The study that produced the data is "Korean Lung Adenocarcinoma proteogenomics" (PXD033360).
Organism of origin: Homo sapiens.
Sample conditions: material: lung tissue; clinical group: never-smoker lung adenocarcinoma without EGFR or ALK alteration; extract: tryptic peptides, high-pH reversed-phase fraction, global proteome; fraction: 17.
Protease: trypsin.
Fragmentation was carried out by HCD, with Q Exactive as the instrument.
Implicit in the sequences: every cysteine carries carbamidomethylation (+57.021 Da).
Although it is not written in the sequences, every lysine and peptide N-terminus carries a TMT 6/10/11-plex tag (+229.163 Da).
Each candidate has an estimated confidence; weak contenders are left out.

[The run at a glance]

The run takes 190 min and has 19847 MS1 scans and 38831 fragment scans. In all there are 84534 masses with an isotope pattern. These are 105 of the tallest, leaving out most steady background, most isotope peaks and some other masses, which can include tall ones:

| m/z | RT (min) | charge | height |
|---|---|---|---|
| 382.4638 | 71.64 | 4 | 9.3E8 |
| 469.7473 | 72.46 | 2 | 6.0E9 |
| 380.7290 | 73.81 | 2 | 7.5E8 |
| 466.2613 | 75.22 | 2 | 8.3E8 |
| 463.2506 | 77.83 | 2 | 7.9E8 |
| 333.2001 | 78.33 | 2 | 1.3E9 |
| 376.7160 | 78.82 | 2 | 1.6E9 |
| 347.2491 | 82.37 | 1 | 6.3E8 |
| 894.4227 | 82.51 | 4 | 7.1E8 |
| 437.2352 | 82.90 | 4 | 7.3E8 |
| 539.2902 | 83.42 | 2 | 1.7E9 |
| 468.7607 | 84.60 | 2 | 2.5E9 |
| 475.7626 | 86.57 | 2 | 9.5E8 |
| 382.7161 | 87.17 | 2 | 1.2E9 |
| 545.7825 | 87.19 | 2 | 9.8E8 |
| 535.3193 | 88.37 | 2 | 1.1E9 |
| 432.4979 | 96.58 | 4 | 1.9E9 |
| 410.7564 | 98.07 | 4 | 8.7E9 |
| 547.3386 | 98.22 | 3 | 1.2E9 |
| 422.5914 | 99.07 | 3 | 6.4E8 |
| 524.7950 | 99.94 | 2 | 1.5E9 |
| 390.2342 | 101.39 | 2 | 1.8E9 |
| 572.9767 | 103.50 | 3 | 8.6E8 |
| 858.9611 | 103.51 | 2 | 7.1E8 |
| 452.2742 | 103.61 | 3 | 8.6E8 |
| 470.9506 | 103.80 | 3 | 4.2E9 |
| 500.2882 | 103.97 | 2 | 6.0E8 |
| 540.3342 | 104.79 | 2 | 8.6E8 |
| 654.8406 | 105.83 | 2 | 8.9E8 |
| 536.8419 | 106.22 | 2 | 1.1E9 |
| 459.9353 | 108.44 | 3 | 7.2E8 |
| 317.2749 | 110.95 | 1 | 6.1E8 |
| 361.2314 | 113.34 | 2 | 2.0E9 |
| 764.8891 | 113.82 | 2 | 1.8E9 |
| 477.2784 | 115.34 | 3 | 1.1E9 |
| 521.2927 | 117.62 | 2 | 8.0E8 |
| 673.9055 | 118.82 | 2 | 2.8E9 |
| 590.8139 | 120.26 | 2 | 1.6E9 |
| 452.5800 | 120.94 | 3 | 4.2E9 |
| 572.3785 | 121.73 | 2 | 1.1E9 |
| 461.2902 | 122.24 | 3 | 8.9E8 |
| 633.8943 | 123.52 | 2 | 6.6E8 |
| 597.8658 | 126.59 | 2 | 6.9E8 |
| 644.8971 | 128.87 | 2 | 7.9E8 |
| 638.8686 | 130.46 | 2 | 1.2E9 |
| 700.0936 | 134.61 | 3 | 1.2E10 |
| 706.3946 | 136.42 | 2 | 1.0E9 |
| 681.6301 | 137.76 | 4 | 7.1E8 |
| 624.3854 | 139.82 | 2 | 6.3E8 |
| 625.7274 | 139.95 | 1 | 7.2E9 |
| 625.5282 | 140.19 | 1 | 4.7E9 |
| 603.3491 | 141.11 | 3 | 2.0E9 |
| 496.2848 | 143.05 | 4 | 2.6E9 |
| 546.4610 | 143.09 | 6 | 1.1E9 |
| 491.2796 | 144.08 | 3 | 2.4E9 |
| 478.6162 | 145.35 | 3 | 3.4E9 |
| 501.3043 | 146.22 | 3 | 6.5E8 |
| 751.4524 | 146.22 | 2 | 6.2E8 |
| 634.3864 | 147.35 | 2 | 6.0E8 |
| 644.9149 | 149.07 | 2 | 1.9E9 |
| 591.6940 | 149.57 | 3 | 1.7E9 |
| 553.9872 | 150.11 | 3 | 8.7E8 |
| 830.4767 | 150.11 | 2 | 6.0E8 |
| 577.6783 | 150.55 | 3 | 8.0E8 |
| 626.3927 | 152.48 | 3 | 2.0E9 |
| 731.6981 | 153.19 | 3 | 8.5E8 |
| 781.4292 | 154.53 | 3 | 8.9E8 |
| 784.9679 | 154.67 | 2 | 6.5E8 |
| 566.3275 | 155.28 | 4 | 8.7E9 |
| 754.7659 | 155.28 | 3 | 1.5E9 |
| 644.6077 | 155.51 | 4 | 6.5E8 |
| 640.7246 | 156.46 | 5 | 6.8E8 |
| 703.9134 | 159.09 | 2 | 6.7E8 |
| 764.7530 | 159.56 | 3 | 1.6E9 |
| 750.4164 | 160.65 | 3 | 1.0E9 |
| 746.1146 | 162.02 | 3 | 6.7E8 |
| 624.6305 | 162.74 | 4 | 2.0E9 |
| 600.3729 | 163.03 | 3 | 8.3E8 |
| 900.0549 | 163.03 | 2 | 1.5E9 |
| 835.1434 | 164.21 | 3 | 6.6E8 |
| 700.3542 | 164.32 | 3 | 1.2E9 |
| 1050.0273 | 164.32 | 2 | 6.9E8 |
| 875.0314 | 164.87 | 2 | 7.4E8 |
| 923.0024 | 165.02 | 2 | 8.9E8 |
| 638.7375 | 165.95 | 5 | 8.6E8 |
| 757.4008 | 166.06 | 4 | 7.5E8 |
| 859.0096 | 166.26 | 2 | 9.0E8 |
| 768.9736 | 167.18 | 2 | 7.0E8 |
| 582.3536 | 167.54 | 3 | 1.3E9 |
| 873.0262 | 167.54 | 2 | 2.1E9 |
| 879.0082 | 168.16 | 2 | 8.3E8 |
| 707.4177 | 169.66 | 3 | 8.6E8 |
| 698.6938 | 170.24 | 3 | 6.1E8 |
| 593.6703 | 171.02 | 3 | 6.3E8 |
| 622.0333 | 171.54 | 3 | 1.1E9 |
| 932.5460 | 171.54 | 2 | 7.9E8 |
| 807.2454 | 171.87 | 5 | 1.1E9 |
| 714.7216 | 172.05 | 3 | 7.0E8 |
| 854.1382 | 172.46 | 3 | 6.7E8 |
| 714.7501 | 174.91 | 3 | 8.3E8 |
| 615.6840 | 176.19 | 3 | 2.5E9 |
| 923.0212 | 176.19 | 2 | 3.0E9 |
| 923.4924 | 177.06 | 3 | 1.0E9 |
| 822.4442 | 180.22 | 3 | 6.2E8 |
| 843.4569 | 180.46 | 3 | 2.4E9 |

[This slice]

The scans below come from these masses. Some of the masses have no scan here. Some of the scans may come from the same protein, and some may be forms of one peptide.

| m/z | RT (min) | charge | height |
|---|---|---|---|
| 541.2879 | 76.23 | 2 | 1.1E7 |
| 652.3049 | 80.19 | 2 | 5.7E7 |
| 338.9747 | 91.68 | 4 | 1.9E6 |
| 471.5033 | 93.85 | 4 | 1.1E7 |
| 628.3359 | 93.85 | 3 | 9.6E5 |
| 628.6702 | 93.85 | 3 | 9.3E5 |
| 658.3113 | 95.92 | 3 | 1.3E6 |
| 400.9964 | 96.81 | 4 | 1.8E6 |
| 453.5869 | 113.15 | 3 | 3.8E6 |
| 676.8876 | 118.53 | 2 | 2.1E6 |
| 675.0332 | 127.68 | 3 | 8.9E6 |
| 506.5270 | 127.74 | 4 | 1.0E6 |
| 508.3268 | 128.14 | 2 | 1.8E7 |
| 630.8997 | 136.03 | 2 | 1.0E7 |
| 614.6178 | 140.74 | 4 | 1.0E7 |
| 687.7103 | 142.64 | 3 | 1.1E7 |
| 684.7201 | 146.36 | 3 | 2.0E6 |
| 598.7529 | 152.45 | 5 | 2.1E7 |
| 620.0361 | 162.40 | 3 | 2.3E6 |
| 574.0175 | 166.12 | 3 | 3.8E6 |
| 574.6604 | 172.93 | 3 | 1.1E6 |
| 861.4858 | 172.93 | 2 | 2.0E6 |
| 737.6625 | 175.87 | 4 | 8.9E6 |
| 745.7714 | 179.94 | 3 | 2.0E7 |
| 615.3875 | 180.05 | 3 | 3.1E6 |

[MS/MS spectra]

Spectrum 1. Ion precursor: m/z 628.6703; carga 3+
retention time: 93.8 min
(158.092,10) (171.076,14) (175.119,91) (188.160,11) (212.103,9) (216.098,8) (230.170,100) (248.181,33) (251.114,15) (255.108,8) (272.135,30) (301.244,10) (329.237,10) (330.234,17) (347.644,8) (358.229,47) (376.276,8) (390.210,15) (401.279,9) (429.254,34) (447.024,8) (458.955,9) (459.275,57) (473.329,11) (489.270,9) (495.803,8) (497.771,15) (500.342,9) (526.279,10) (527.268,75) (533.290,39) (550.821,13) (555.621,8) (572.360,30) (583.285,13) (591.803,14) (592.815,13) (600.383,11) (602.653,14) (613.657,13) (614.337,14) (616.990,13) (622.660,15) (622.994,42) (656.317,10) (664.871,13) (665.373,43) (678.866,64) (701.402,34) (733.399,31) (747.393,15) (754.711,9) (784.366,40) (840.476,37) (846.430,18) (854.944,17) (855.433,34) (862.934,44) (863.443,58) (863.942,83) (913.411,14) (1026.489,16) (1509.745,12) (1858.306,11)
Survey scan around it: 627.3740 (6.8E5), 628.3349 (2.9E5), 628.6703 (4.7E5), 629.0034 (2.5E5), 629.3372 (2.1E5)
Marked peaks:
| m/z | ion |
|---|---|
| 175.119 | y1 +R |
| 390.210 | y3 +TN |
| 527.268 | y4 +H |
| 656.317 | y5 +E |
| 784.366 | y6 +Q |
| 913.411 | y7 +E |
| 1026.489 | y8 +L |
| 591.803 | y9^2 +R |
| 358.229 | b1 +Q |
| 459.275 | b2 +T |
| 572.360 | b3 +I |
| 701.402 | b4 +E |
| 429.254 | b5^2 +R |
| 678.866 | b9^2 |
| 747.393 | b10^2 +H |
| 854.944 | b12^2 +TN |
| 158.092 | y1-NH3 |
| 272.135 | y2-NH3 |
| 583.285 | y9-NH3^2 |
| 840.476 | b5-NH3 |
| 846.430 | b12-NH3^2 |
| 330.234 | a1 |
| 622.660 | parent-NH3^3 |
| 216.098 | int TN |
| 230.170 | tag ion |
| 622.994 | parent-NH3^3 iso1 |
Peptide: QTIERLEQEHTNR as its M+1 isotope (confidence 0.99)
Protein: STE20-like serine/threonine-protein kinase (SLK, Q9H2G2)

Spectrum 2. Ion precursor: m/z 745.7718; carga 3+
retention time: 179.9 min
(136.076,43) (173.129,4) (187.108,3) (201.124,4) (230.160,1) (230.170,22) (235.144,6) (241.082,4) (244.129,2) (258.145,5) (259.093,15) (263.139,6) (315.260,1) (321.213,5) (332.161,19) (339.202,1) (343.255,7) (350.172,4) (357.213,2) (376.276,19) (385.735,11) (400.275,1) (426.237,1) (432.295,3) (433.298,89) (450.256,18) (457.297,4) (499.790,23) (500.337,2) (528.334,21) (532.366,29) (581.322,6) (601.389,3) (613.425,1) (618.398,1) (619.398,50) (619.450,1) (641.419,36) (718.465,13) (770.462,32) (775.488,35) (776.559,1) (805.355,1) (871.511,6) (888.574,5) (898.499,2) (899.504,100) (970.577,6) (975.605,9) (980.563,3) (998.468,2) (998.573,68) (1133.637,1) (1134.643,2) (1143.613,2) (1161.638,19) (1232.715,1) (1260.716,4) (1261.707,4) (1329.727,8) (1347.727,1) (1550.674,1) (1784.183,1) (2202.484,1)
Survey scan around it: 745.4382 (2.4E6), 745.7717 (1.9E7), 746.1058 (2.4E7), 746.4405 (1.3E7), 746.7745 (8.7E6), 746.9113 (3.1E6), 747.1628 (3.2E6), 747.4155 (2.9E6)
Marked peaks:
| m/z | ion |
|---|---|
| 376.276 | y1 +K |
| 433.298 | y2 +G |
| 532.366 | y3 +V |
| 619.398 | y4 +S |
| 718.465 | y5 +V |
| 775.488 | y6 +G |
| 888.574 | y7 +L |
| 975.605 | y8 +S |
| 343.255 | b1 +I |
| 400.275 | b2 +G |
| 457.297 | b3 +G |
| 528.334 | b4 +A |
| 641.419 | b5 +I |
| 770.462 | b6 +E |
| 899.504 | b7 +E |
| 998.573 | b8 +V |
| 1161.638 | b9 +Y |
| 1260.716 | b10 +V |
| 1347.727 | b11 +S |
| 601.389 | y4-H2O |
| 980.563 | b8-H2O |
| 1329.727 | b11-H2O |
| 315.260 | a1 |
| 500.337 | a4 |
| 613.425 | a5 |
| 871.511 | a7 |
| 970.577 | a8 |
| 1133.637 | a9 |
| 1232.715 | a10 |
| 173.129 | int SL-CO |
| 187.108 | int VS |
| 201.124 | int SL |
| 235.144 | int VY-CO |
| 241.082 | int EE-H2O |
| 244.129 | int GVS |
| 258.145 | int SLG |
| 259.093 | int EE |
| 263.139 | int VY |
| 332.161 | int YVS-H2O |
| 350.172 | int YVS |
| 357.213 | int VSLG |
| 136.076 | imm. Y |
| 230.170 | tag ion |
| 1134.643 | a9 iso1 |
Peptide: IGGAIEEVYVSLGVSVGK (confidence 0.99)
Protein: Complement component C8 beta chain (C8B, P07358)

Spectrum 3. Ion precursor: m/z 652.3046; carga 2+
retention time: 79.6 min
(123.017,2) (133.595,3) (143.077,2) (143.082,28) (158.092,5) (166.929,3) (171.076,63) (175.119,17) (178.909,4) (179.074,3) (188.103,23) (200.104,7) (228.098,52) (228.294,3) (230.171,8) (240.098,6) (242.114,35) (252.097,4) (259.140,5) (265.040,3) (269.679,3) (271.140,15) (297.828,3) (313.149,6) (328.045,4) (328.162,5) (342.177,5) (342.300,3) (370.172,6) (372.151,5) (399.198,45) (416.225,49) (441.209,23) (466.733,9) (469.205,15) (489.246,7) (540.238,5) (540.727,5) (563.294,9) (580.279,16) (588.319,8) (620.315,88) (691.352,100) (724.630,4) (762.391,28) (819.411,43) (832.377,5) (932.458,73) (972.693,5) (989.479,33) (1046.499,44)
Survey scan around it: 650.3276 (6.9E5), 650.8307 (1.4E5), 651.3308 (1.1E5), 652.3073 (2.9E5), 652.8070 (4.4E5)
Marked peaks: -
Peptide: unassigned

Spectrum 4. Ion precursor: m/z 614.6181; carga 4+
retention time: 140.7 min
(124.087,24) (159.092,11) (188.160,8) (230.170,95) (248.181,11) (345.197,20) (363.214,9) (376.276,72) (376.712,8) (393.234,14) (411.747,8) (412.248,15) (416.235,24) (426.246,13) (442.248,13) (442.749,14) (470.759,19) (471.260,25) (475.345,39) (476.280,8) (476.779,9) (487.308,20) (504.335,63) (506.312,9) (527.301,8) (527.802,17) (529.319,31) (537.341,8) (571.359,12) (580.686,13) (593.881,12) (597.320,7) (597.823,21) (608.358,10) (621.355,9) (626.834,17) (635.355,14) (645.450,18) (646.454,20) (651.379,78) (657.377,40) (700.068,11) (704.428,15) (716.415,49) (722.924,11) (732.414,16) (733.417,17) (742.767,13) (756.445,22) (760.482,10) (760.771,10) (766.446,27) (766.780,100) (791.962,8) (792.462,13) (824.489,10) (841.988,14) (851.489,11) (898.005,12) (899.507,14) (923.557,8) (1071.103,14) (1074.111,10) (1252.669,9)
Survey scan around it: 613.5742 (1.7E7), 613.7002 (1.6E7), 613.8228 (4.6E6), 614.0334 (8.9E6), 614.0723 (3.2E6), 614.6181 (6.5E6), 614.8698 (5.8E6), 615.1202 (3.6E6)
Marked peaks:
| m/z | ion |
|---|---|
| 376.276 | y1 +K |
| 504.335 | y2 +Q |
| 716.415 | y4 +PD |
| 537.341 | y5^2 +K |
| 593.881 | y6^2 +L |
| 722.924 | y8^2 +EE |
| 704.428 | y14^3 |
| 345.197 | b1 +D |
| 416.235 | b2 +A |
| 529.319 | b3 +I |
| 657.377 | b4 +Q |
| 756.445 | b5 +V |
| 506.312 | b7^2 +VR |
| 635.355 | b9^2 +EE |
| 580.686 | b11^3 +LK |
| 651.379 | b13^3 +PD |
| 487.308 | y2-NH3 |
| 792.462 | y9-NH3^2 |
| 841.988 | y10-NH3^2 |
| 1252.669 | b9-NH3 |
| 230.170 | tag ion |
Peptide: DAIQVVREELKPDQK (confidence 0.99)
Protein: Signal recognition particle subunit SRP68 (SRP68, Q9UHB9)

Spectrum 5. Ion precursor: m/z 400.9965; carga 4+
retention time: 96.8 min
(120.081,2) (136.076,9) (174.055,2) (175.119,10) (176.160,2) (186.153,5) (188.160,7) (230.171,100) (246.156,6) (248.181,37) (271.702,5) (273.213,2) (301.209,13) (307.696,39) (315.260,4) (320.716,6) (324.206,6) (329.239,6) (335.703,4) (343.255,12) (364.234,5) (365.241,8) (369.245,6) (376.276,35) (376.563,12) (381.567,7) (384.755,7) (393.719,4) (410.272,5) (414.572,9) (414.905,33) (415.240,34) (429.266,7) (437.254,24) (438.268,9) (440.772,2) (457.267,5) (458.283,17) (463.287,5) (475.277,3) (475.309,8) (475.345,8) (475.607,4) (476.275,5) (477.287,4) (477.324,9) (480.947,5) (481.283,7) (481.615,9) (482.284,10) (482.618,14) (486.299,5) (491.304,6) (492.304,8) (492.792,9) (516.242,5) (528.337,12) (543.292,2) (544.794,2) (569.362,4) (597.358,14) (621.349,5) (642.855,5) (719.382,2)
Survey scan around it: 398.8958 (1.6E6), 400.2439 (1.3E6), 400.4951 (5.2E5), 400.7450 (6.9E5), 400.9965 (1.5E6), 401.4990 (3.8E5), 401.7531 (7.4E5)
Marked peaks:
| m/z | ion |
|---|---|
| 376.276 | y1 +K |
| 491.304 | y2 +D |
| 246.156 | y2^2 |
| 324.206 | y3^2 +R |
| 437.254 | y5^2 +PE |
| 381.567 | y7^3 +RI |
| 343.255 | b1 +I |
| 458.283 | b2 +D |
| 307.696 | b3^2 +R |
| 364.234 | b4^2 +I |
| 477.287 | b6^2 +PE |
| 597.358 | b3-NH3 |
| 315.260 | a1 |
| 230.171 | tag ion |
Peptide: IDRIPERDK as its M+1 isotope (confidence 0.99)
Protein: Regulator of nonsense transcripts 3B (UPF3B, Q9BZI7)

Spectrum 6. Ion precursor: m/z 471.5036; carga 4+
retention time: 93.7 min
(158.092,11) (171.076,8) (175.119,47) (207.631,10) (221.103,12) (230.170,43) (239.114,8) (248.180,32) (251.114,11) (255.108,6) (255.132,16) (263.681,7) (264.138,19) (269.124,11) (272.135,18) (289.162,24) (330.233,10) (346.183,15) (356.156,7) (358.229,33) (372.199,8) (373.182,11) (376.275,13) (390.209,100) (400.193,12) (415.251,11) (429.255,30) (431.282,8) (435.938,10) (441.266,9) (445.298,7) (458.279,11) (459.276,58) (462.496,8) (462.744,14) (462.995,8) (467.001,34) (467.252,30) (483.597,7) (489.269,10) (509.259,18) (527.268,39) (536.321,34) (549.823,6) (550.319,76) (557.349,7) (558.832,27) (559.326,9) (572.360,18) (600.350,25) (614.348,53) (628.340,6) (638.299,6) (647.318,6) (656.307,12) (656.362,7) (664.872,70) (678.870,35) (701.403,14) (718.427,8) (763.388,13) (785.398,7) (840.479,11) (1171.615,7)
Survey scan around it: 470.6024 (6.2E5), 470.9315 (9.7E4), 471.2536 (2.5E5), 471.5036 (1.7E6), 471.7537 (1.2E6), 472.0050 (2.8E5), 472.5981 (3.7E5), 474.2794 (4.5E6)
Marked peaks:
| m/z | ion |
|---|---|
| 175.119 | y1 +R |
| 289.162 | y2 +N |
| 390.209 | y3 +T |
| 527.268 | y4 +H |
| 264.138 | y4^2 |
| 656.307 | y5 +E |
| 763.388 | y12^2 |
| 509.259 | y12^3 |
| 358.229 | b1 +Q |
| 459.276 | b2 +T |
| 572.360 | b3 +I |
| 701.403 | b4 +E |
| 429.255 | b5^2 +R |
| 550.319 | b7^2 +LE |
| 614.348 | b8^2 +Q |
| 678.870 | b9^2 +E |
| 158.092 | y1-NH3 |
| 272.135 | y2-NH3 |
| 372.199 | y3-H2O |
| 373.182 | y3-NH3 |
| 255.132 | y4-H2O^2 |
| 638.299 | y5-H2O |
| 647.318 | y10-H2O^2 |
| 441.266 | b2-H2O |
| 840.479 | b5-NH3 |
| 330.233 | a1 |
| 431.282 | a2 |
| 467.001 | parent-H2O^4 |
| 221.103 | int HT-H2O |
| 239.114 | int HT |
| 230.170 | tag ion |
| 467.252 | parent-H2O^4 iso1 |
Peptide: QTIERLEQEHTNR (confidence 0.99)
Protein: STE20-like serine/threonine-protein kinase (SLK, Q9H2G2)

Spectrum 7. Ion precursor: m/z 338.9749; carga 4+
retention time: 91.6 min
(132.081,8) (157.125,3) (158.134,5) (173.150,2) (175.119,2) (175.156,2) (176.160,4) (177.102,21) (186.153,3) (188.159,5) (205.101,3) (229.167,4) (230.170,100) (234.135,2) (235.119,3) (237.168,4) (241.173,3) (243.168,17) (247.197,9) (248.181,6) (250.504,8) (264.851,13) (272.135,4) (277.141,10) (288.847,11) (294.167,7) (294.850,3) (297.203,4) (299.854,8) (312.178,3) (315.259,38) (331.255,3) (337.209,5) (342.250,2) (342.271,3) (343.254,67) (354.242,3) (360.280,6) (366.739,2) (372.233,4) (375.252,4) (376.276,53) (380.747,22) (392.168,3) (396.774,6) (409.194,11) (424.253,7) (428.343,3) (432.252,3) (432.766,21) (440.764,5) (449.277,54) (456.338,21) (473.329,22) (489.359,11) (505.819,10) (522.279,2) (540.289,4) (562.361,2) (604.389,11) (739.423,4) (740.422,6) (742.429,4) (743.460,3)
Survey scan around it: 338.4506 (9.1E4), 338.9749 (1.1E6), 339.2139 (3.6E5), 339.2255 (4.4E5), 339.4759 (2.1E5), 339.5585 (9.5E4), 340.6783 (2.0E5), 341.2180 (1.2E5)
Marked peaks:
| m/z | ion |
|---|---|
| 376.276 | y1 +K |
| 489.359 | y2 +L |
| 604.389 | y3 +D |
| 380.747 | y4^2 +R |
| 449.277 | y5^2 +H |
| 299.854 | y5^3 |
| 505.819 | y6^2 +I |
| 343.254 | b1 +I |
| 456.338 | b2 +I |
| 297.203 | b3^2 +H |
| 375.252 | b4^2 +R |
| 250.504 | b4^3 |
| 432.766 | b5^2 +D |
| 288.847 | b5^3 |
| 743.460 | y4-NH3 |
| 372.233 | y4-NH3^2 |
| 440.764 | y5-NH3^2 |
| 366.739 | b4-NH3^2 |
| 424.253 | b5-NH3^2 |
| 315.259 | a1 |
| 428.343 | a2 |
| 272.135 | int RD |
| 294.167 | int HR |
| 409.194 | int HRD |
| 522.279 | int IHRD |
| 230.170 | tag ion |
Peptide: IIHRDLK (confidence 0.25); LIHRDIK (confidence 0.25); LIHRDLK (confidence 0.15); ILHRDLK (confidence 0.10)
Mass alone cannot separate the I and L versions.
Protein: STE20-like serine/threonine-protein kinase (SLK, Q9H2G2) (or a close relative), if the peptide is right

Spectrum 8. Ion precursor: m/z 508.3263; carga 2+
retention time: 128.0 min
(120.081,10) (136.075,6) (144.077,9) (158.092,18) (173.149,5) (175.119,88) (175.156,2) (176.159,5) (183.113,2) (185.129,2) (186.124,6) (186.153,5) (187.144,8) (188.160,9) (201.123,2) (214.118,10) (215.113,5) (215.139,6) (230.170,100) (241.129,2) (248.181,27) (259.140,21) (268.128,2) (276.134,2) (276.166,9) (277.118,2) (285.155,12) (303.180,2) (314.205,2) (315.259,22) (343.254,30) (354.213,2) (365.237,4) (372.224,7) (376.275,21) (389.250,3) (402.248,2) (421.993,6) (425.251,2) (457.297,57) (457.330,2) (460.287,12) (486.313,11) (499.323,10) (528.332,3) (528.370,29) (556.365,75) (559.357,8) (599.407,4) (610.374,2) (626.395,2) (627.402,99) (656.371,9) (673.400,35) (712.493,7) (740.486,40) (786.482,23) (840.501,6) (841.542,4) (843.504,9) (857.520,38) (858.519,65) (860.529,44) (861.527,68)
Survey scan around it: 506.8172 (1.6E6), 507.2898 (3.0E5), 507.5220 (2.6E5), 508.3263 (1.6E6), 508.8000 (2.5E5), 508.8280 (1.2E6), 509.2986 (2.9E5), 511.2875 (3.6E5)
Marked peaks:
| m/z | ion |
|---|---|
| 175.119 | y1 +R |
| 276.166 | y2 +T |
| 389.250 | y3 +L |
| 460.287 | y4 +A |
| 559.357 | y5 +V |
| 673.400 | y6 +N |
| 343.254 | b1 +L |
| 457.297 | b2 +N |
| 556.365 | b3 +V |
| 627.402 | b4 +A |
| 740.486 | b5 +L |
| 158.092 | y1-NH3 |
| 259.140 | y2-NH3 |
| 372.224 | y3-NH3 |
| 656.371 | y6-NH3 |
| 610.374 | b4-NH3 |
| 315.259 | a1 |
| 528.370 | a3 |
| 599.407 | a4 |
| 712.493 | a5 |
| 499.323 | parent-H2O^2 |
| 185.129 | int AL |
| 186.124 | int NV-CO |
| 187.144 | int LT-CO |
| 214.118 | int NV |
| 215.139 | int LT |
| 285.155 | int NVA |
| 230.170 | tag ion |
Peptide: LNVALTR (confidence 0.75); LNVAITR (confidence 0.25)
Mass alone cannot separate the I and L versions.
Protein: Regulator of nonsense transcripts 1 (UPF1, Q92900) (or a close relative)

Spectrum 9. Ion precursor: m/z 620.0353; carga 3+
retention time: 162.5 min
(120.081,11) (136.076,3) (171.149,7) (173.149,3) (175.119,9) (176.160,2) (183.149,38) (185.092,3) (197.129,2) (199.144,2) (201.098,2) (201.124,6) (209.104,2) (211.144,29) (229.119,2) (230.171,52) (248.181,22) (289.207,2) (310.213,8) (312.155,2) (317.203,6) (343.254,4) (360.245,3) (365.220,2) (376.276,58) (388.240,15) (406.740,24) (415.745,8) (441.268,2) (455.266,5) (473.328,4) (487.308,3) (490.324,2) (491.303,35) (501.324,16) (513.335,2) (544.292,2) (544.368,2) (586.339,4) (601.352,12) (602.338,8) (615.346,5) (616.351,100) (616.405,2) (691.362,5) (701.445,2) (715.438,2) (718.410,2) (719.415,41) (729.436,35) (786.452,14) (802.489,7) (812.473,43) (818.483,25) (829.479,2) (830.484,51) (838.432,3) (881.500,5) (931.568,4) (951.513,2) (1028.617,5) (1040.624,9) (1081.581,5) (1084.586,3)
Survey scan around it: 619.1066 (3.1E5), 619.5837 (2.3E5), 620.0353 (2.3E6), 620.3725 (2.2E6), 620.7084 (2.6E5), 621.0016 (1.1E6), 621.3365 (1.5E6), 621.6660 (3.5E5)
Marked peaks:
| m/z | ion |
|---|---|
| 376.276 | y1 +K |
| 491.303 | y2 +D |
| 719.415 | y4 +VE |
| 818.483 | y5 +V |
| 931.568 | y6 +I |
| 1028.617 | y7 +P |
| 317.203 | b1 +S |
| 388.240 | b2 +A |
| 501.324 | b3 +I |
| 616.351 | b4 +D |
| 729.436 | b5 +L |
| 830.484 | b6 +T |
| 1040.624 | b8 +PI |
| 602.338 | y3-H2O |
| 812.473 | b6-H2O |
| 289.207 | a1 |
| 360.245 | a2 |
| 473.328 | a3 |
| 701.445 | a5 |
| 802.489 | a6 |
| 171.149 | int VV-CO |
| 183.149 | int PI-CO |
| 199.144 | int VV |
| 201.124 | int ID-CO |
| 211.144 | int PI |
| 229.119 | int ID |
| 310.213 | int PIV |
| 441.268 | int IVVE |
| 230.171 | tag ion |
Peptide: SAIDLTPIVVEDK (confidence 0.99)
Protein: Chromodomain-helicase-DNA-binding protein 4 (CHD4, Q14839)

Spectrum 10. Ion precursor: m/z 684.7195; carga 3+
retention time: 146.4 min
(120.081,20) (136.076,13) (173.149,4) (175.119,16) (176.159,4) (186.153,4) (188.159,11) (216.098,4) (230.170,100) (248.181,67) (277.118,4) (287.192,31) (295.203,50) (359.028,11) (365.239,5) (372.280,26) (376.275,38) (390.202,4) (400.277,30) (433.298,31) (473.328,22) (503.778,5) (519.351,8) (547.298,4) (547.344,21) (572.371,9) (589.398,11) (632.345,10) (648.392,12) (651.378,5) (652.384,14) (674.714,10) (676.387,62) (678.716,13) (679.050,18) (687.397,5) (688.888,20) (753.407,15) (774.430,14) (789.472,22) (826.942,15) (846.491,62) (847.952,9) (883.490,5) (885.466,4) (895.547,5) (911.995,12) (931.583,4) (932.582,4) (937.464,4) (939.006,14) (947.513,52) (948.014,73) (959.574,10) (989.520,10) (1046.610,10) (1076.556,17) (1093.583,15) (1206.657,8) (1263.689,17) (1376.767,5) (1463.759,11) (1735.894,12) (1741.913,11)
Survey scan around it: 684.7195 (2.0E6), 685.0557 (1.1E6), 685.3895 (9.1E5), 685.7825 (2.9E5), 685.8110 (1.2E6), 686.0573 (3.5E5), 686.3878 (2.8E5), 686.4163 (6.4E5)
Marked peaks:
| m/z | ion |
|---|---|
| 376.275 | y1 +K |
| 433.298 | y2 +G |
| 589.398 | y3 +R |
| 295.203 | y3^2 |
| 503.778 | y7^2 |
| 1093.583 | y8 +S |
| 547.298 | y8^2 |
| 1206.657 | y9 +I |
| 1263.689 | y10 +G |
| 632.345 | y10^2 |
| 1376.767 | y11 +L |
| 688.888 | y11^2 |
| 753.407 | y12^2 +E |
| 826.942 | y13^2 +F |
| 883.490 | y14^2 +I |
| 287.192 | b1 +G |
| 400.277 | b2 +I |
| 547.344 | b3 +F |
| 676.387 | b4 +E |
| 789.472 | b5 +L |
| 846.491 | b6 +G |
| 959.574 | b7 +I |
| 1046.610 | b8 +S |
| 1463.759 | b12 |
| 572.371 | y3-NH3 |
| 687.397 | y4-NH3 |
| 774.430 | y5-NH3 |
| 989.520 | y7-NH3 |
| 1076.556 | y8-NH3 |
| 372.280 | a2 |
| 519.351 | a3 |
| 648.392 | a4 |
| 931.583 | a7 |
| 678.716 | parent-H2O^3 |
| 679.050 | parent-NH3^3 |
| 216.098 | int SQ |
| 277.118 | int FE |
| 390.202 | int IFE |
| 120.081 | imm. F |
| 230.170 | tag ion |
| 932.582 | a7 iso1 |
Peptide: GIFELGISSQSDRGK (confidence 0.99)
Protein: Complement component C8 beta chain (C8B, P07358)

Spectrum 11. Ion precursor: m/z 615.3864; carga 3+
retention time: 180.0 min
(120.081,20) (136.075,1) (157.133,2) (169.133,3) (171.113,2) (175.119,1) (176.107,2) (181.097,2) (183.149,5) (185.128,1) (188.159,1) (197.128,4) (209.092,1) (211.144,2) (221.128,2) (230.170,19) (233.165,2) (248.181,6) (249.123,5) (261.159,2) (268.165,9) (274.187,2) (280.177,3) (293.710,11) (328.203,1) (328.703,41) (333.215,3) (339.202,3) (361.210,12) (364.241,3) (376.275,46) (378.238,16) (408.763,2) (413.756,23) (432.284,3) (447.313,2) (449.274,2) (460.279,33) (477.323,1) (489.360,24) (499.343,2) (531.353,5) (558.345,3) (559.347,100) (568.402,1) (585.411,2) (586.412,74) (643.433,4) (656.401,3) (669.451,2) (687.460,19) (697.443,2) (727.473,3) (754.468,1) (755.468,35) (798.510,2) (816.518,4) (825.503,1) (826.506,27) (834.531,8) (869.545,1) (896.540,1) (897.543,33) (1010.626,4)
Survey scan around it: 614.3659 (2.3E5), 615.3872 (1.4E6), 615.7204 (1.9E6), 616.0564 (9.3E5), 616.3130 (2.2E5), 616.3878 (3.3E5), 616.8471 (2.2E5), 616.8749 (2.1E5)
Marked peaks:
| m/z | ion |
|---|---|
| 376.275 | y1 +K |
| 489.360 | y2 +L |
| 586.412 | y3 +P |
| 293.710 | y3^2 |
| 687.460 | y4 +T |
| 834.531 | y5 +F |
| 361.210 | b1 +M |
| 460.279 | b2 +V |
| 559.347 | b3 +V |
| 656.401 | b4 +P |
| 755.468 | b5 +V |
| 826.506 | b6 +A |
| 897.543 | b7 +A |
| 1010.626 | b8 +L |
| 568.402 | y3-H2O |
| 669.451 | y4-H2O |
| 816.518 | y5-H2O |
| 408.763 | y5-H2O^2 |
| 333.215 | a1 |
| 432.284 | a2 |
| 531.353 | a3 |
| 727.473 | a5 |
| 798.510 | a6 |
| 869.545 | a7 |
| 157.133 | int AL-CO |
| 169.133 | int VP-CO |
| 171.113 | int VA |
| 183.149 | int PL-CO |
| 185.128 | int AL |
| 197.128 | int VP |
| 211.144 | int PL |
| 221.128 | int FT-CO |
| 233.165 | int LF-CO |
| 249.123 | int FT |
| 261.159 | int LF |
| 268.165 | int PVA |
| 339.202 | int PVAA |
| 120.081 | imm. F |
| 230.170 | tag ion |
Peptide: MVVPVAALFTPLK (confidence 0.99)
Protein: Protein transport protein Sec23A (SEC23A, Q15436)

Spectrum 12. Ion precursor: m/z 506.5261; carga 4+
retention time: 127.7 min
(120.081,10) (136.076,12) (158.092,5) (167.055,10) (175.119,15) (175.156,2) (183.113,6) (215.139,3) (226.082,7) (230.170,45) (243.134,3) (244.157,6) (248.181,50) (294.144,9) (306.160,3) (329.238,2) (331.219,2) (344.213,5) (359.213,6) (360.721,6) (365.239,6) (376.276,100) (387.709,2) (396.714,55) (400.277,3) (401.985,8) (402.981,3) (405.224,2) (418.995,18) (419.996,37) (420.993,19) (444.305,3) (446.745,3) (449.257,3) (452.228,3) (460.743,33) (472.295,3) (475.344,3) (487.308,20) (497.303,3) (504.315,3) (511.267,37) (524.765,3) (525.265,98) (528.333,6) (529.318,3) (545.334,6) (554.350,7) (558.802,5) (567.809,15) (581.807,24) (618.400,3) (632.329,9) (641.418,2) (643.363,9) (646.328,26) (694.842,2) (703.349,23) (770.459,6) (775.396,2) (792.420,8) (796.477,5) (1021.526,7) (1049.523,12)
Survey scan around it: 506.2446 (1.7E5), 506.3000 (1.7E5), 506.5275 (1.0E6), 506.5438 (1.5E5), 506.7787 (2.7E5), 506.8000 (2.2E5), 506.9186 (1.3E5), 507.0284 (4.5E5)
Marked peaks:
| m/z | ion |
|---|---|
| 376.276 | y1 +K |
| 618.400 | y3 +LE |
| 792.420 | b4 |
| 396.714 | b4^2 |
| 460.743 | b5^2 +Q |
| 1049.523 | b6 +E |
| 525.265 | b6^2 |
| 581.807 | b7^2 +I |
| 646.328 | b8^2 +E |
| 703.349 | b9^2 +N |
| 487.308 | y2-H2O |
| 244.157 | y2-H2O^2 |
| 497.303 | b2-NH3 |
| 775.396 | b4-NH3 |
| 387.709 | b4-H2O^2 |
| 452.228 | b5-NH3^2 |
| 694.842 | b9-NH3^2 |
| 1021.526 | a6 |
| 215.139 | int EI-CO |
| 243.134 | int EI |
| 136.076 | imm. Y |
| 230.170 | tag ion |
Peptide: RQYDQEIENLEK (confidence 0.99)
Protein: STE20-like serine/threonine-protein kinase (SLK, Q9H2G2)

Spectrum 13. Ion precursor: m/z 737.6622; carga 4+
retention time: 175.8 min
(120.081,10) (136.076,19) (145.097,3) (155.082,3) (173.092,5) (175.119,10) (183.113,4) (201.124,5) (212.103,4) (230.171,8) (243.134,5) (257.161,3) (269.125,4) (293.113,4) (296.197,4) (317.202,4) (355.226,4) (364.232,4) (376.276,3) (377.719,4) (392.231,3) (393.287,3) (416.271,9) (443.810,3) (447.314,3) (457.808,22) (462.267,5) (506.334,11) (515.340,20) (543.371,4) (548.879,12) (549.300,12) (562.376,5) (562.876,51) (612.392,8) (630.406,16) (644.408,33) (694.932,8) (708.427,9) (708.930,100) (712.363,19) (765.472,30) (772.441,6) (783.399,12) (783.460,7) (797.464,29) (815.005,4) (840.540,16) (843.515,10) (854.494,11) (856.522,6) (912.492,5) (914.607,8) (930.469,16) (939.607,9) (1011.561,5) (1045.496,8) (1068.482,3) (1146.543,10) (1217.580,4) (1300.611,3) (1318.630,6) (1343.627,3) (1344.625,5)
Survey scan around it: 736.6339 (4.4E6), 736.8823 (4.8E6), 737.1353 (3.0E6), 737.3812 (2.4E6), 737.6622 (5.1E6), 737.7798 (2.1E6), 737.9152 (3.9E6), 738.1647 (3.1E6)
Marked peaks:
| m/z | ion |
|---|---|
| 175.119 | y1 +R |
| 462.267 | y4 +STV |
| 549.300 | y5 +S |
| 712.363 | y6 +Y |
| 783.399 | y7 +A |
| 930.469 | y8 +F |
| 1045.496 | y9 +D |
| 1146.543 | y10 +T |
| 1217.580 | y11 +A |
| 1318.630 | y12 +T |
| 393.287 | b3^2 +VKV |
| 914.607 | b4 +E |
| 457.808 | b4^2 |
| 506.334 | b5^2 +P |
| 562.876 | b6^2 +L |
| 644.408 | b7^2 +Y |
| 708.930 | b8^2 +E |
| 765.472 | b9^2 +L |
| 815.005 | b10^2 +V |
| 257.161 | y2-NH3 |
| 1300.611 | y12-H2O |
| 856.522 | b11-H2O^2 |
| 145.097 | int TA-CO |
| 155.082 | int TA-H2O |
| 173.092 | int TA |
| 183.113 | int VT-H2O |
| 201.124 | int VT |
| 243.134 | int EL |
| 293.113 | int YE |
| 120.081 | imm. F |
| 136.076 | imm. Y |
| 230.171 | tag ion |
Peptide: VKVEPLYELVTATDFAYSSTVR as its M+1 isotope (confidence 0.99)
Protein: Complement component C8 beta chain (C8B, P07358)

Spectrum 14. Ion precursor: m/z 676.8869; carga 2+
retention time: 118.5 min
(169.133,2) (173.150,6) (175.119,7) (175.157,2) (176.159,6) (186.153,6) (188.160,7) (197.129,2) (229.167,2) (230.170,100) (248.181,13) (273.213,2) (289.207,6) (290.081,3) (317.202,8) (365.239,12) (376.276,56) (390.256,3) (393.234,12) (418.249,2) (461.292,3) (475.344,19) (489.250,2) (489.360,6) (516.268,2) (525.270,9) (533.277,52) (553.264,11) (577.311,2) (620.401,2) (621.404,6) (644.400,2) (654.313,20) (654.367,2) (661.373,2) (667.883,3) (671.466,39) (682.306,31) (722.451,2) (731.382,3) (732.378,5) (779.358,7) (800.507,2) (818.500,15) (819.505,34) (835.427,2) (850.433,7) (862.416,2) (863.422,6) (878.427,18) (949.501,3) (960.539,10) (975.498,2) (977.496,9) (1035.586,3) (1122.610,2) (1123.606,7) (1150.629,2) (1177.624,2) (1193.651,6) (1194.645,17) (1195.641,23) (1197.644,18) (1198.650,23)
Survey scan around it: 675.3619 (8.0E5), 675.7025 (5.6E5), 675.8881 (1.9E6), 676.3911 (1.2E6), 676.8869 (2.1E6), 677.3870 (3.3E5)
Marked peaks:
| m/z | ion |
|---|---|
| 376.276 | y1 +K |
| 475.344 | y2 +V |
| 671.466 | y4 +PV |
| 800.507 | y5 +E |
| 960.539 | y6 +C |
| 393.234 | b1 +Y |
| 553.264 | b2 +C |
| 682.306 | b3 +E |
| 779.358 | b4 +P |
| 878.427 | b5 +V |
| 977.496 | b6 +V |
| 365.239 | a1 |
| 525.270 | a2 |
| 654.313 | a3 |
| 850.433 | a5 |
| 949.501 | a6 |
| 667.883 | parent-H2O^2 |
| 230.170 | tag ion |
Peptide: YCEPVVK (confidence 0.99)
Protein: Origin recognition complex subunit 5 (ORC5, O43913)
Probable second peptide in the scan: STDPTMIK (2+, m/z 675.89): b2 418.249, y2 489.360, b3 533.277, y3 620.401, b5 731.382, y5 818.500, b6 862.416, b7 975.498

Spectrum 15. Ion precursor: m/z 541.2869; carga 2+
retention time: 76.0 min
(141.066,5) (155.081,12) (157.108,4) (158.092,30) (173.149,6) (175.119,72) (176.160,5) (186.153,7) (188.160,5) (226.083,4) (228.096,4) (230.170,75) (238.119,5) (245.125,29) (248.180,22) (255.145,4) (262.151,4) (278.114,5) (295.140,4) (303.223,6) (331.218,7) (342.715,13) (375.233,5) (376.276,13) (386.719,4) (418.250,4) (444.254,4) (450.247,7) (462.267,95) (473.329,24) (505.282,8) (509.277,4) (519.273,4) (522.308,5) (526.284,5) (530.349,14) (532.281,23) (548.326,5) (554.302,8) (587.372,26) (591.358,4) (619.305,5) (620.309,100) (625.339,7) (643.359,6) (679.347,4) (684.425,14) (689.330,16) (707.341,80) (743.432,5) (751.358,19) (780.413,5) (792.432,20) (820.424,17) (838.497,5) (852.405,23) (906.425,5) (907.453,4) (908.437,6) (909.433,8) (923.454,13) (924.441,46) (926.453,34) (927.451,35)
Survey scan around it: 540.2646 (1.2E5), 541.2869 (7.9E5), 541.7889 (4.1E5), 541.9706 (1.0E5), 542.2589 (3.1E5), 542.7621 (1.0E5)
Marked peaks:
| m/z | ion |
|---|---|
| 175.119 | y1 +R |
| 262.151 | y2 +S |
| 375.233 | y3 +I |
| 462.267 | y4 +S |
| 751.358 | y7 +SSD |
| 331.218 | b1 +T |
| 418.250 | b2 +S |
| 505.282 | b3 +S |
| 620.309 | b4 +D |
| 707.341 | b5 +S |
| 820.424 | b6 +I |
| 907.453 | b7 +S |
| 157.108 | y1-H2O |
| 158.092 | y1-NH3 |
| 245.125 | y2-NH3 |
| 444.254 | y4-H2O |
| 689.330 | b5-H2O |
| 303.223 | a1 |
| 679.347 | a5 |
| 792.432 | a6 |
| 532.281 | parent-H2O^2 |
| 230.170 | tag ion |
Peptide: TSSDSISR (confidence 0.99)
Protein: COMM domain-containing protein 9 (COMMD9, Q9P000)

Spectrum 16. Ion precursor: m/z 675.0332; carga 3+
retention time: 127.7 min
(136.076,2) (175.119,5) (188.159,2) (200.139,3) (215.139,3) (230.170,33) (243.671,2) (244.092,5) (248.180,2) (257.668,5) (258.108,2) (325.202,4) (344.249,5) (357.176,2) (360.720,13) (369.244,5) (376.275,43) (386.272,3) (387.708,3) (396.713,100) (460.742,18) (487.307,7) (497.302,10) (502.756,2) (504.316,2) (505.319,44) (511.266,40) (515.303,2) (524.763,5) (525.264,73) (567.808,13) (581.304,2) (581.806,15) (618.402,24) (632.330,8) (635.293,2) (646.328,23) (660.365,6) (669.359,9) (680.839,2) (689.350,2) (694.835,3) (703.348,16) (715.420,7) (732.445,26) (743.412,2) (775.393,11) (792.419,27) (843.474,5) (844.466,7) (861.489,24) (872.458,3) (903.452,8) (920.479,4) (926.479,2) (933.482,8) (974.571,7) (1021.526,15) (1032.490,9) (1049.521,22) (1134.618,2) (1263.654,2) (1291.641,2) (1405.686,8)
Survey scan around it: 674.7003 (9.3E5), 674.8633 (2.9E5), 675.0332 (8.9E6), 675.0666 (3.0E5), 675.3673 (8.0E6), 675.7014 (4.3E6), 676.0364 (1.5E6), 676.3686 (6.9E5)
The same neutral mass as scan 12, at another charge and at about the same time. Shared peaks include that scan's b5^2, b6, b6^2, b7^2, b8^2, b9^2, y1 and y3.
Marked peaks:
| m/z | ion |
|---|---|
| 376.275 | y1 +K |
| 505.319 | y2 +E |
| 618.402 | y3 +L |
| 732.445 | y4 +N |
| 861.489 | y5 +E |
| 974.571 | y6 +I |
| 386.272 | b1 +R |
| 257.668 | b2^2 +Q |
| 792.419 | b4 +YD |
| 396.713 | b4^2 |
| 920.479 | b5 +Q |
| 460.742 | b5^2 |
| 1049.521 | b6 +E |
| 525.264 | b6^2 |
| 581.806 | b7^2 +I |
| 1291.641 | b8 +E |
| 646.328 | b8^2 |
| 1405.686 | b9 +N |
| 703.348 | b9^2 |
| 487.307 | y2-H2O |
| 715.420 | y4-NH3 |
| 843.474 | y5-H2O |
| 844.466 | y5-NH3 |
| 497.302 | b2-NH3 |
| 660.365 | b3-NH3 |
| 775.393 | b4-NH3 |
| 387.708 | b4-H2O^2 |
| 903.452 | b5-NH3 |
| 1032.490 | b6-NH3 |
| 694.835 | b9-NH3^2 |
| 1021.526 | a6 |
| 1263.654 | a8 |
| 669.359 | parent-NH3^3 |
| 244.092 | int DQ |
| 258.108 | int QE |
| 357.176 | int IEN |
| 136.076 | imm. Y |
| 230.170 | tag ion |
Peptide: RQYDQEIENLEK (confidence 0.99)
Protein: STE20-like serine/threonine-protein kinase (SLK, Q9H2G2)

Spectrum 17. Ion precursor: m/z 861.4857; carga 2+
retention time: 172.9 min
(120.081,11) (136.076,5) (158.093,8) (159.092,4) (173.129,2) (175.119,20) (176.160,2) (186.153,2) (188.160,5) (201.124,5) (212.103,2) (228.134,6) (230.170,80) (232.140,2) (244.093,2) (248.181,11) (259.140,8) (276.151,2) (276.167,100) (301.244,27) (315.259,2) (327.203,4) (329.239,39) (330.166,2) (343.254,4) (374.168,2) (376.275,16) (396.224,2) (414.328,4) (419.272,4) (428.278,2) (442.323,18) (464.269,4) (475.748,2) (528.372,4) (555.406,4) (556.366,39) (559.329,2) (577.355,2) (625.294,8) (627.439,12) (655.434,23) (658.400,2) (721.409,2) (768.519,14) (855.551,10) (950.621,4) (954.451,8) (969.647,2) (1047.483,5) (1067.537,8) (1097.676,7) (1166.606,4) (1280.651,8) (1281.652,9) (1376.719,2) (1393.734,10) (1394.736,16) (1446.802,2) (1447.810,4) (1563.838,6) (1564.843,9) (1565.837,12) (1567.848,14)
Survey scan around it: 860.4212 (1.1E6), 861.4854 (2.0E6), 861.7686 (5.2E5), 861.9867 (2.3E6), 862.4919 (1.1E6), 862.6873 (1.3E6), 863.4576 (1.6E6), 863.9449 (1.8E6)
Marked peaks:
| m/z | ion |
|---|---|
| 175.119 | y1 +R |
| 276.167 | y2 +T |
| 625.294 | y5 +FSD |
| 954.451 | y8 +SLE |
| 1067.537 | y9 +I |
| 1166.606 | y10 +V |
| 1280.651 | y11 +N |
| 1393.734 | y12 +L |
| 329.239 | b1 +V |
| 442.323 | b2 +L |
| 556.366 | b3 +N |
| 655.434 | b4 +V |
| 768.519 | b5 +I |
| 855.551 | b6 +S |
| 1097.676 | b8 +LE |
| 1446.802 | b11 +FSD |
| 158.093 | y1-NH3 |
| 259.140 | y2-NH3 |
| 374.168 | y3-NH3 |
| 950.621 | b7-H2O |
| 301.244 | a1 |
| 414.328 | a2 |
| 528.372 | a3 |
| 627.439 | a4 |
| 173.129 | int IS-CO |
| 201.124 | int IS |
| 228.134 | int LN |
| 327.203 | int LNV |
| 330.166 | int SLE |
| 120.081 | imm. F |
| 230.170 | tag ion |
| 1281.652 | y11 iso1 |
| 1394.736 | y12 iso1 |
Peptide: VLNVISLEFSDTR (confidence 0.99)
Protein: Histone lysine demethylase PHF8 (PHF8, Q9UPP1)

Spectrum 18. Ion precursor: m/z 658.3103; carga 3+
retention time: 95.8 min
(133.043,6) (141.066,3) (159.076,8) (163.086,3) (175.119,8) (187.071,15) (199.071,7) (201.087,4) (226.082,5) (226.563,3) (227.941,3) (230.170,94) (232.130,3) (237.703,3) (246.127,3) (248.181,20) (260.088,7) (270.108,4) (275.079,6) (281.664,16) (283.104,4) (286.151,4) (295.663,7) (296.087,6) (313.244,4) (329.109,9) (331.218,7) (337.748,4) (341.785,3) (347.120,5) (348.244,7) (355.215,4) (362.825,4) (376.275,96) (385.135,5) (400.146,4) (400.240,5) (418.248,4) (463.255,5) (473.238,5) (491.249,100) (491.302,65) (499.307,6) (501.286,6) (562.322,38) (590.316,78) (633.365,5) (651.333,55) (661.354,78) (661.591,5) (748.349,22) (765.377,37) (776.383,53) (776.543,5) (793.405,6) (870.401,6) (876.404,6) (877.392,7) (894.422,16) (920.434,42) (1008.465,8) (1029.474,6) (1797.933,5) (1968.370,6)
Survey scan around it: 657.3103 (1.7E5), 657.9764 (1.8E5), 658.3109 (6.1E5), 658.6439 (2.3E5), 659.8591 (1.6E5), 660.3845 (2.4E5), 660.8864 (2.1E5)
Marked peaks: -
Peptide: no peptide assigned

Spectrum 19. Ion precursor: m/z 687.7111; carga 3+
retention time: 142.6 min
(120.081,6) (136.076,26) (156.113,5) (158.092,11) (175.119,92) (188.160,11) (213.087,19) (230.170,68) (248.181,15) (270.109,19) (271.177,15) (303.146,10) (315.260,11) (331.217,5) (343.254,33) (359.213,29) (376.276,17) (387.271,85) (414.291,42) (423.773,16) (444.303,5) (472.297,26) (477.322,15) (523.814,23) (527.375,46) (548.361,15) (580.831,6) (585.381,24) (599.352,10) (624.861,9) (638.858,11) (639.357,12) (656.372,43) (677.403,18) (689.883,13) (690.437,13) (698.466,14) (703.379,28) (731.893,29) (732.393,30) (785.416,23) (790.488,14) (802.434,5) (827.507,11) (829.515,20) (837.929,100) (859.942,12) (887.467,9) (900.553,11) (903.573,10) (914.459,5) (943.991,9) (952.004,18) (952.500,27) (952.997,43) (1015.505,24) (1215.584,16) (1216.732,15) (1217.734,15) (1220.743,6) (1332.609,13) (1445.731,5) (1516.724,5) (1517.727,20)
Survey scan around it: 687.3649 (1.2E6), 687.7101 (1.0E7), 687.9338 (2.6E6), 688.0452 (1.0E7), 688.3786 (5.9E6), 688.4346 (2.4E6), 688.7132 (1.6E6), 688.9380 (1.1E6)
Marked peaks:
| m/z | ion |
|---|---|
| 175.119 | y1 +R |
| 387.271 | y3 +VL |
| 599.352 | y5 +PD |
| 656.372 | y6 +G |
| 785.416 | y7 +E |
| 914.459 | y8 +E |
| 1015.505 | y9 +T |
| 1215.584 | y11 +AE |
| 859.942 | y15^2 |
| 343.254 | b1 +L |
| 414.291 | b2 +A |
| 527.375 | b3 +I |
| 690.437 | b4 +Y |
| 423.773 | b5^2 +R |
| 523.814 | b7^2 +AE |
| 638.858 | b9^2 +TE |
| 703.379 | b10^2 +E |
| 731.893 | b11^2 +G |
| 837.929 | b13^2 +PD |
| 887.467 | b14^2 +V |
| 158.092 | y1-NH3 |
| 271.177 | y2-NH3 |
| 1517.727 | y13-NH3 |
| 829.515 | b5-NH3 |
| 900.553 | b6-NH3 |
| 315.260 | a1 |
| 213.087 | int PD |
| 270.109 | int GPD |
| 136.076 | imm. Y |
| 230.170 | tag ion |
| 639.357 | b9^2 iso1 |
| 732.393 | b11^2 iso1 |
Peptide: LAIYRAETEEGPDVLR (confidence 0.99)
Protein: Protein transport protein Sec23A (SEC23A, Q15436)
Probable second peptide in the scan: EIIIEATK (2+, m/z 687.93): y1 376.276, b2 472.297, y2 477.322, y3 548.361, b3 585.381, y4 677.403, b4 698.466, y5 790.488, b5 827.507, y6 903.573

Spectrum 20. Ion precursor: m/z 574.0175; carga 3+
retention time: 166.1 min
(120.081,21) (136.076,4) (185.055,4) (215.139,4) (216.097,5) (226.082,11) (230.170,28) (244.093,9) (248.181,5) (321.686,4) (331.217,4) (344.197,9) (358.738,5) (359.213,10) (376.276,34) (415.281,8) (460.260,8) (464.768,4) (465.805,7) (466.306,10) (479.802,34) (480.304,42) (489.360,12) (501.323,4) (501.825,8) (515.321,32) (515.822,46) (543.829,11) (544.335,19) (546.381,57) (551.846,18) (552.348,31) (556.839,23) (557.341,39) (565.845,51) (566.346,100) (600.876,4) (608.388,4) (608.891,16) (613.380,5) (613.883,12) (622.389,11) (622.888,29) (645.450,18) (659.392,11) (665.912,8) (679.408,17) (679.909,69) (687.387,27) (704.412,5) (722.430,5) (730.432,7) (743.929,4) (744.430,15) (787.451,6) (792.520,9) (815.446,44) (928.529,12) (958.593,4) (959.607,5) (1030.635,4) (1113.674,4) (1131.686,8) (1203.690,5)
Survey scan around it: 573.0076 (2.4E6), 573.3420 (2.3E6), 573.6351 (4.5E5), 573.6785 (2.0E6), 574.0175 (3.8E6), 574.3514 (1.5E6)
Marked peaks:
| m/z | ion |
|---|---|
| 376.276 | y1 +K |
| 489.360 | y2 +L |
| 546.381 | y3 +G |
| 645.450 | y4 +V |
| 792.520 | y5 +F |
| 359.213 | b1 +E |
| 460.260 | b2 +T |
| 687.387 | b4 +NI |
| 815.446 | b5 +Q |
| 928.529 | b6 +L |
| 622.389 | y9-NH3^2 |
| 331.217 | a1 |
| 659.392 | a4 |
| 787.451 | a5 |
| 120.081 | imm. F |
| 230.170 | tag ion |
Peptide: ETNIQLFVGLK (confidence 0.99)
Protein: Selenocysteine-specific elongation factor (EEFSEC, P57772)

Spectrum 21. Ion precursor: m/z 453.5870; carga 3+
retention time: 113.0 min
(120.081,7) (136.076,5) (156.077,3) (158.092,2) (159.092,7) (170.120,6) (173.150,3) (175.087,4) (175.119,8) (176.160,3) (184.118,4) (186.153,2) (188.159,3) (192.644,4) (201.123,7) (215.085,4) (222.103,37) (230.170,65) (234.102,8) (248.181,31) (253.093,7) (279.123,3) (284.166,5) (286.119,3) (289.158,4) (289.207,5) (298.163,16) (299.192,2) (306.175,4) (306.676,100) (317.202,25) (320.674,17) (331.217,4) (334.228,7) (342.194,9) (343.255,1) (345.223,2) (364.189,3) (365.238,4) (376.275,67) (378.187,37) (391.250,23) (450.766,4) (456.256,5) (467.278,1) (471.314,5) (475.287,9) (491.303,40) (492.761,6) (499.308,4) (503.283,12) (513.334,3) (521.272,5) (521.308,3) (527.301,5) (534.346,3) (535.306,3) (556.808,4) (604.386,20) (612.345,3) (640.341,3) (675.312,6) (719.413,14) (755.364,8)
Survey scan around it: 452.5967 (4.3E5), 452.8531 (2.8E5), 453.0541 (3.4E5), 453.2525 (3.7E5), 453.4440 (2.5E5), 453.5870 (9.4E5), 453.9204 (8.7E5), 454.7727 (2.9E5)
Marked peaks:
| m/z | ion |
|---|---|
| 376.275 | y1 +K |
| 491.303 | y2 +D |
| 604.386 | y3 +I |
| 719.413 | y4 +D |
| 317.202 | b1 +S |
| 503.283 | b2 +W |
| 640.341 | b3 +H |
| 320.674 | b3^2 |
| 755.364 | b4 +D |
| 378.187 | b4^2 |
| 289.207 | a1 |
| 475.287 | a2 |
| 612.345 | a3 |
| 159.092 | imm. W |
| 230.170 | tag ion |
Peptide: SWHDIDK (confidence 0.99)
Protein: Protein transport protein Sec23A (SEC23A, Q15436)

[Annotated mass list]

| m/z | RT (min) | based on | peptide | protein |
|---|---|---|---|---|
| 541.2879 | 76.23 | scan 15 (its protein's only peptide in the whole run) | TSSDSISR | COMMD9 (rests on one peptide) |
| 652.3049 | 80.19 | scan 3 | unlabelled | - |
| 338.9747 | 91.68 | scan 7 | IIHRDLK (only a guess) | SLK (or a close relative), if the peptide is right |
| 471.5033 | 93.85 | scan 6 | QTIERLEQEHTNR | SLK |
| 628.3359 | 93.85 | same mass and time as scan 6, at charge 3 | QTIERLEQEHTNR | SLK |
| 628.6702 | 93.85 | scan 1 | QTIERLEQEHTNR as its M+1 isotope | SLK |
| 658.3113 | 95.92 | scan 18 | unlabelled | - |
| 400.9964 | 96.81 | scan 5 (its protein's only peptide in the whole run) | IDRIPERDK as its M+1 isotope | UPF3B (rests on one peptide) |
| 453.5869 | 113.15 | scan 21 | SWHDIDK | SEC23A |
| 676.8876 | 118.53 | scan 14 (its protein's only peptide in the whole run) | YCEPVVK | ORC5 (rests on one peptide) |
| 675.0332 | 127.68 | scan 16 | RQYDQEIENLEK | SLK |
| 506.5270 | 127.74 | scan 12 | RQYDQEIENLEK | SLK |
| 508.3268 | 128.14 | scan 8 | LNVALTR (I or L uncertain) | UPF1 (or a close relative) |
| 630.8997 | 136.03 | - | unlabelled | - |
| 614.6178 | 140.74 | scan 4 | DAIQVVREELKPDQK | SRP68 |
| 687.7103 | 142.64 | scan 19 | LAIYRAETEEGPDVLR | SEC23A |
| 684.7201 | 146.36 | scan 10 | GIFELGISSQSDRGK | C8B |
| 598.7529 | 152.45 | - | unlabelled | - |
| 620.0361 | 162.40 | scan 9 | SAIDLTPIVVEDK | CHD4 |
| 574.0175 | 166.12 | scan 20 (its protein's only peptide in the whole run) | ETNIQLFVGLK | EEFSEC (rests on one peptide) |
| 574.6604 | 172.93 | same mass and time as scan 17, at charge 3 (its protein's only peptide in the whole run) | VLNVISLEFSDTR | PHF8 (rests on one peptide) |
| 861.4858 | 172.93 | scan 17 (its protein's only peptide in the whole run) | VLNVISLEFSDTR | PHF8 (rests on one peptide) |
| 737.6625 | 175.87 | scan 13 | VKVEPLYELVTATDFAYSSTVR as its M+1 isotope | C8B |
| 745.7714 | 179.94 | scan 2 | IGGAIEEVYVSLGVSVGK | C8B |
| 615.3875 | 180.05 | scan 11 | MVVPVAALFTPLK | SEC23A |

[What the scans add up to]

- Scans 1, 6, 12 and 16: 2 peptides of STE20-like serine/threonine-protein kinase (SLK, Q9H2G2). These scans cover residues 872-883 and 887-899 of its 1235 residues. Scan 7 may belong here too.
- Scans 2, 10 and 13: 3 peptides of Complement component C8 beta chain (C8B, P07358). These scans cover residues 262-276, 385-402 and 465-486 of its 591 residues.
- Scans 11, 19 and 21: 3 peptides of Protein transport protein Sec23A (SEC23A, Q15436). These scans cover residues 34-46, 312-318 and 529-544 of its 765 residues.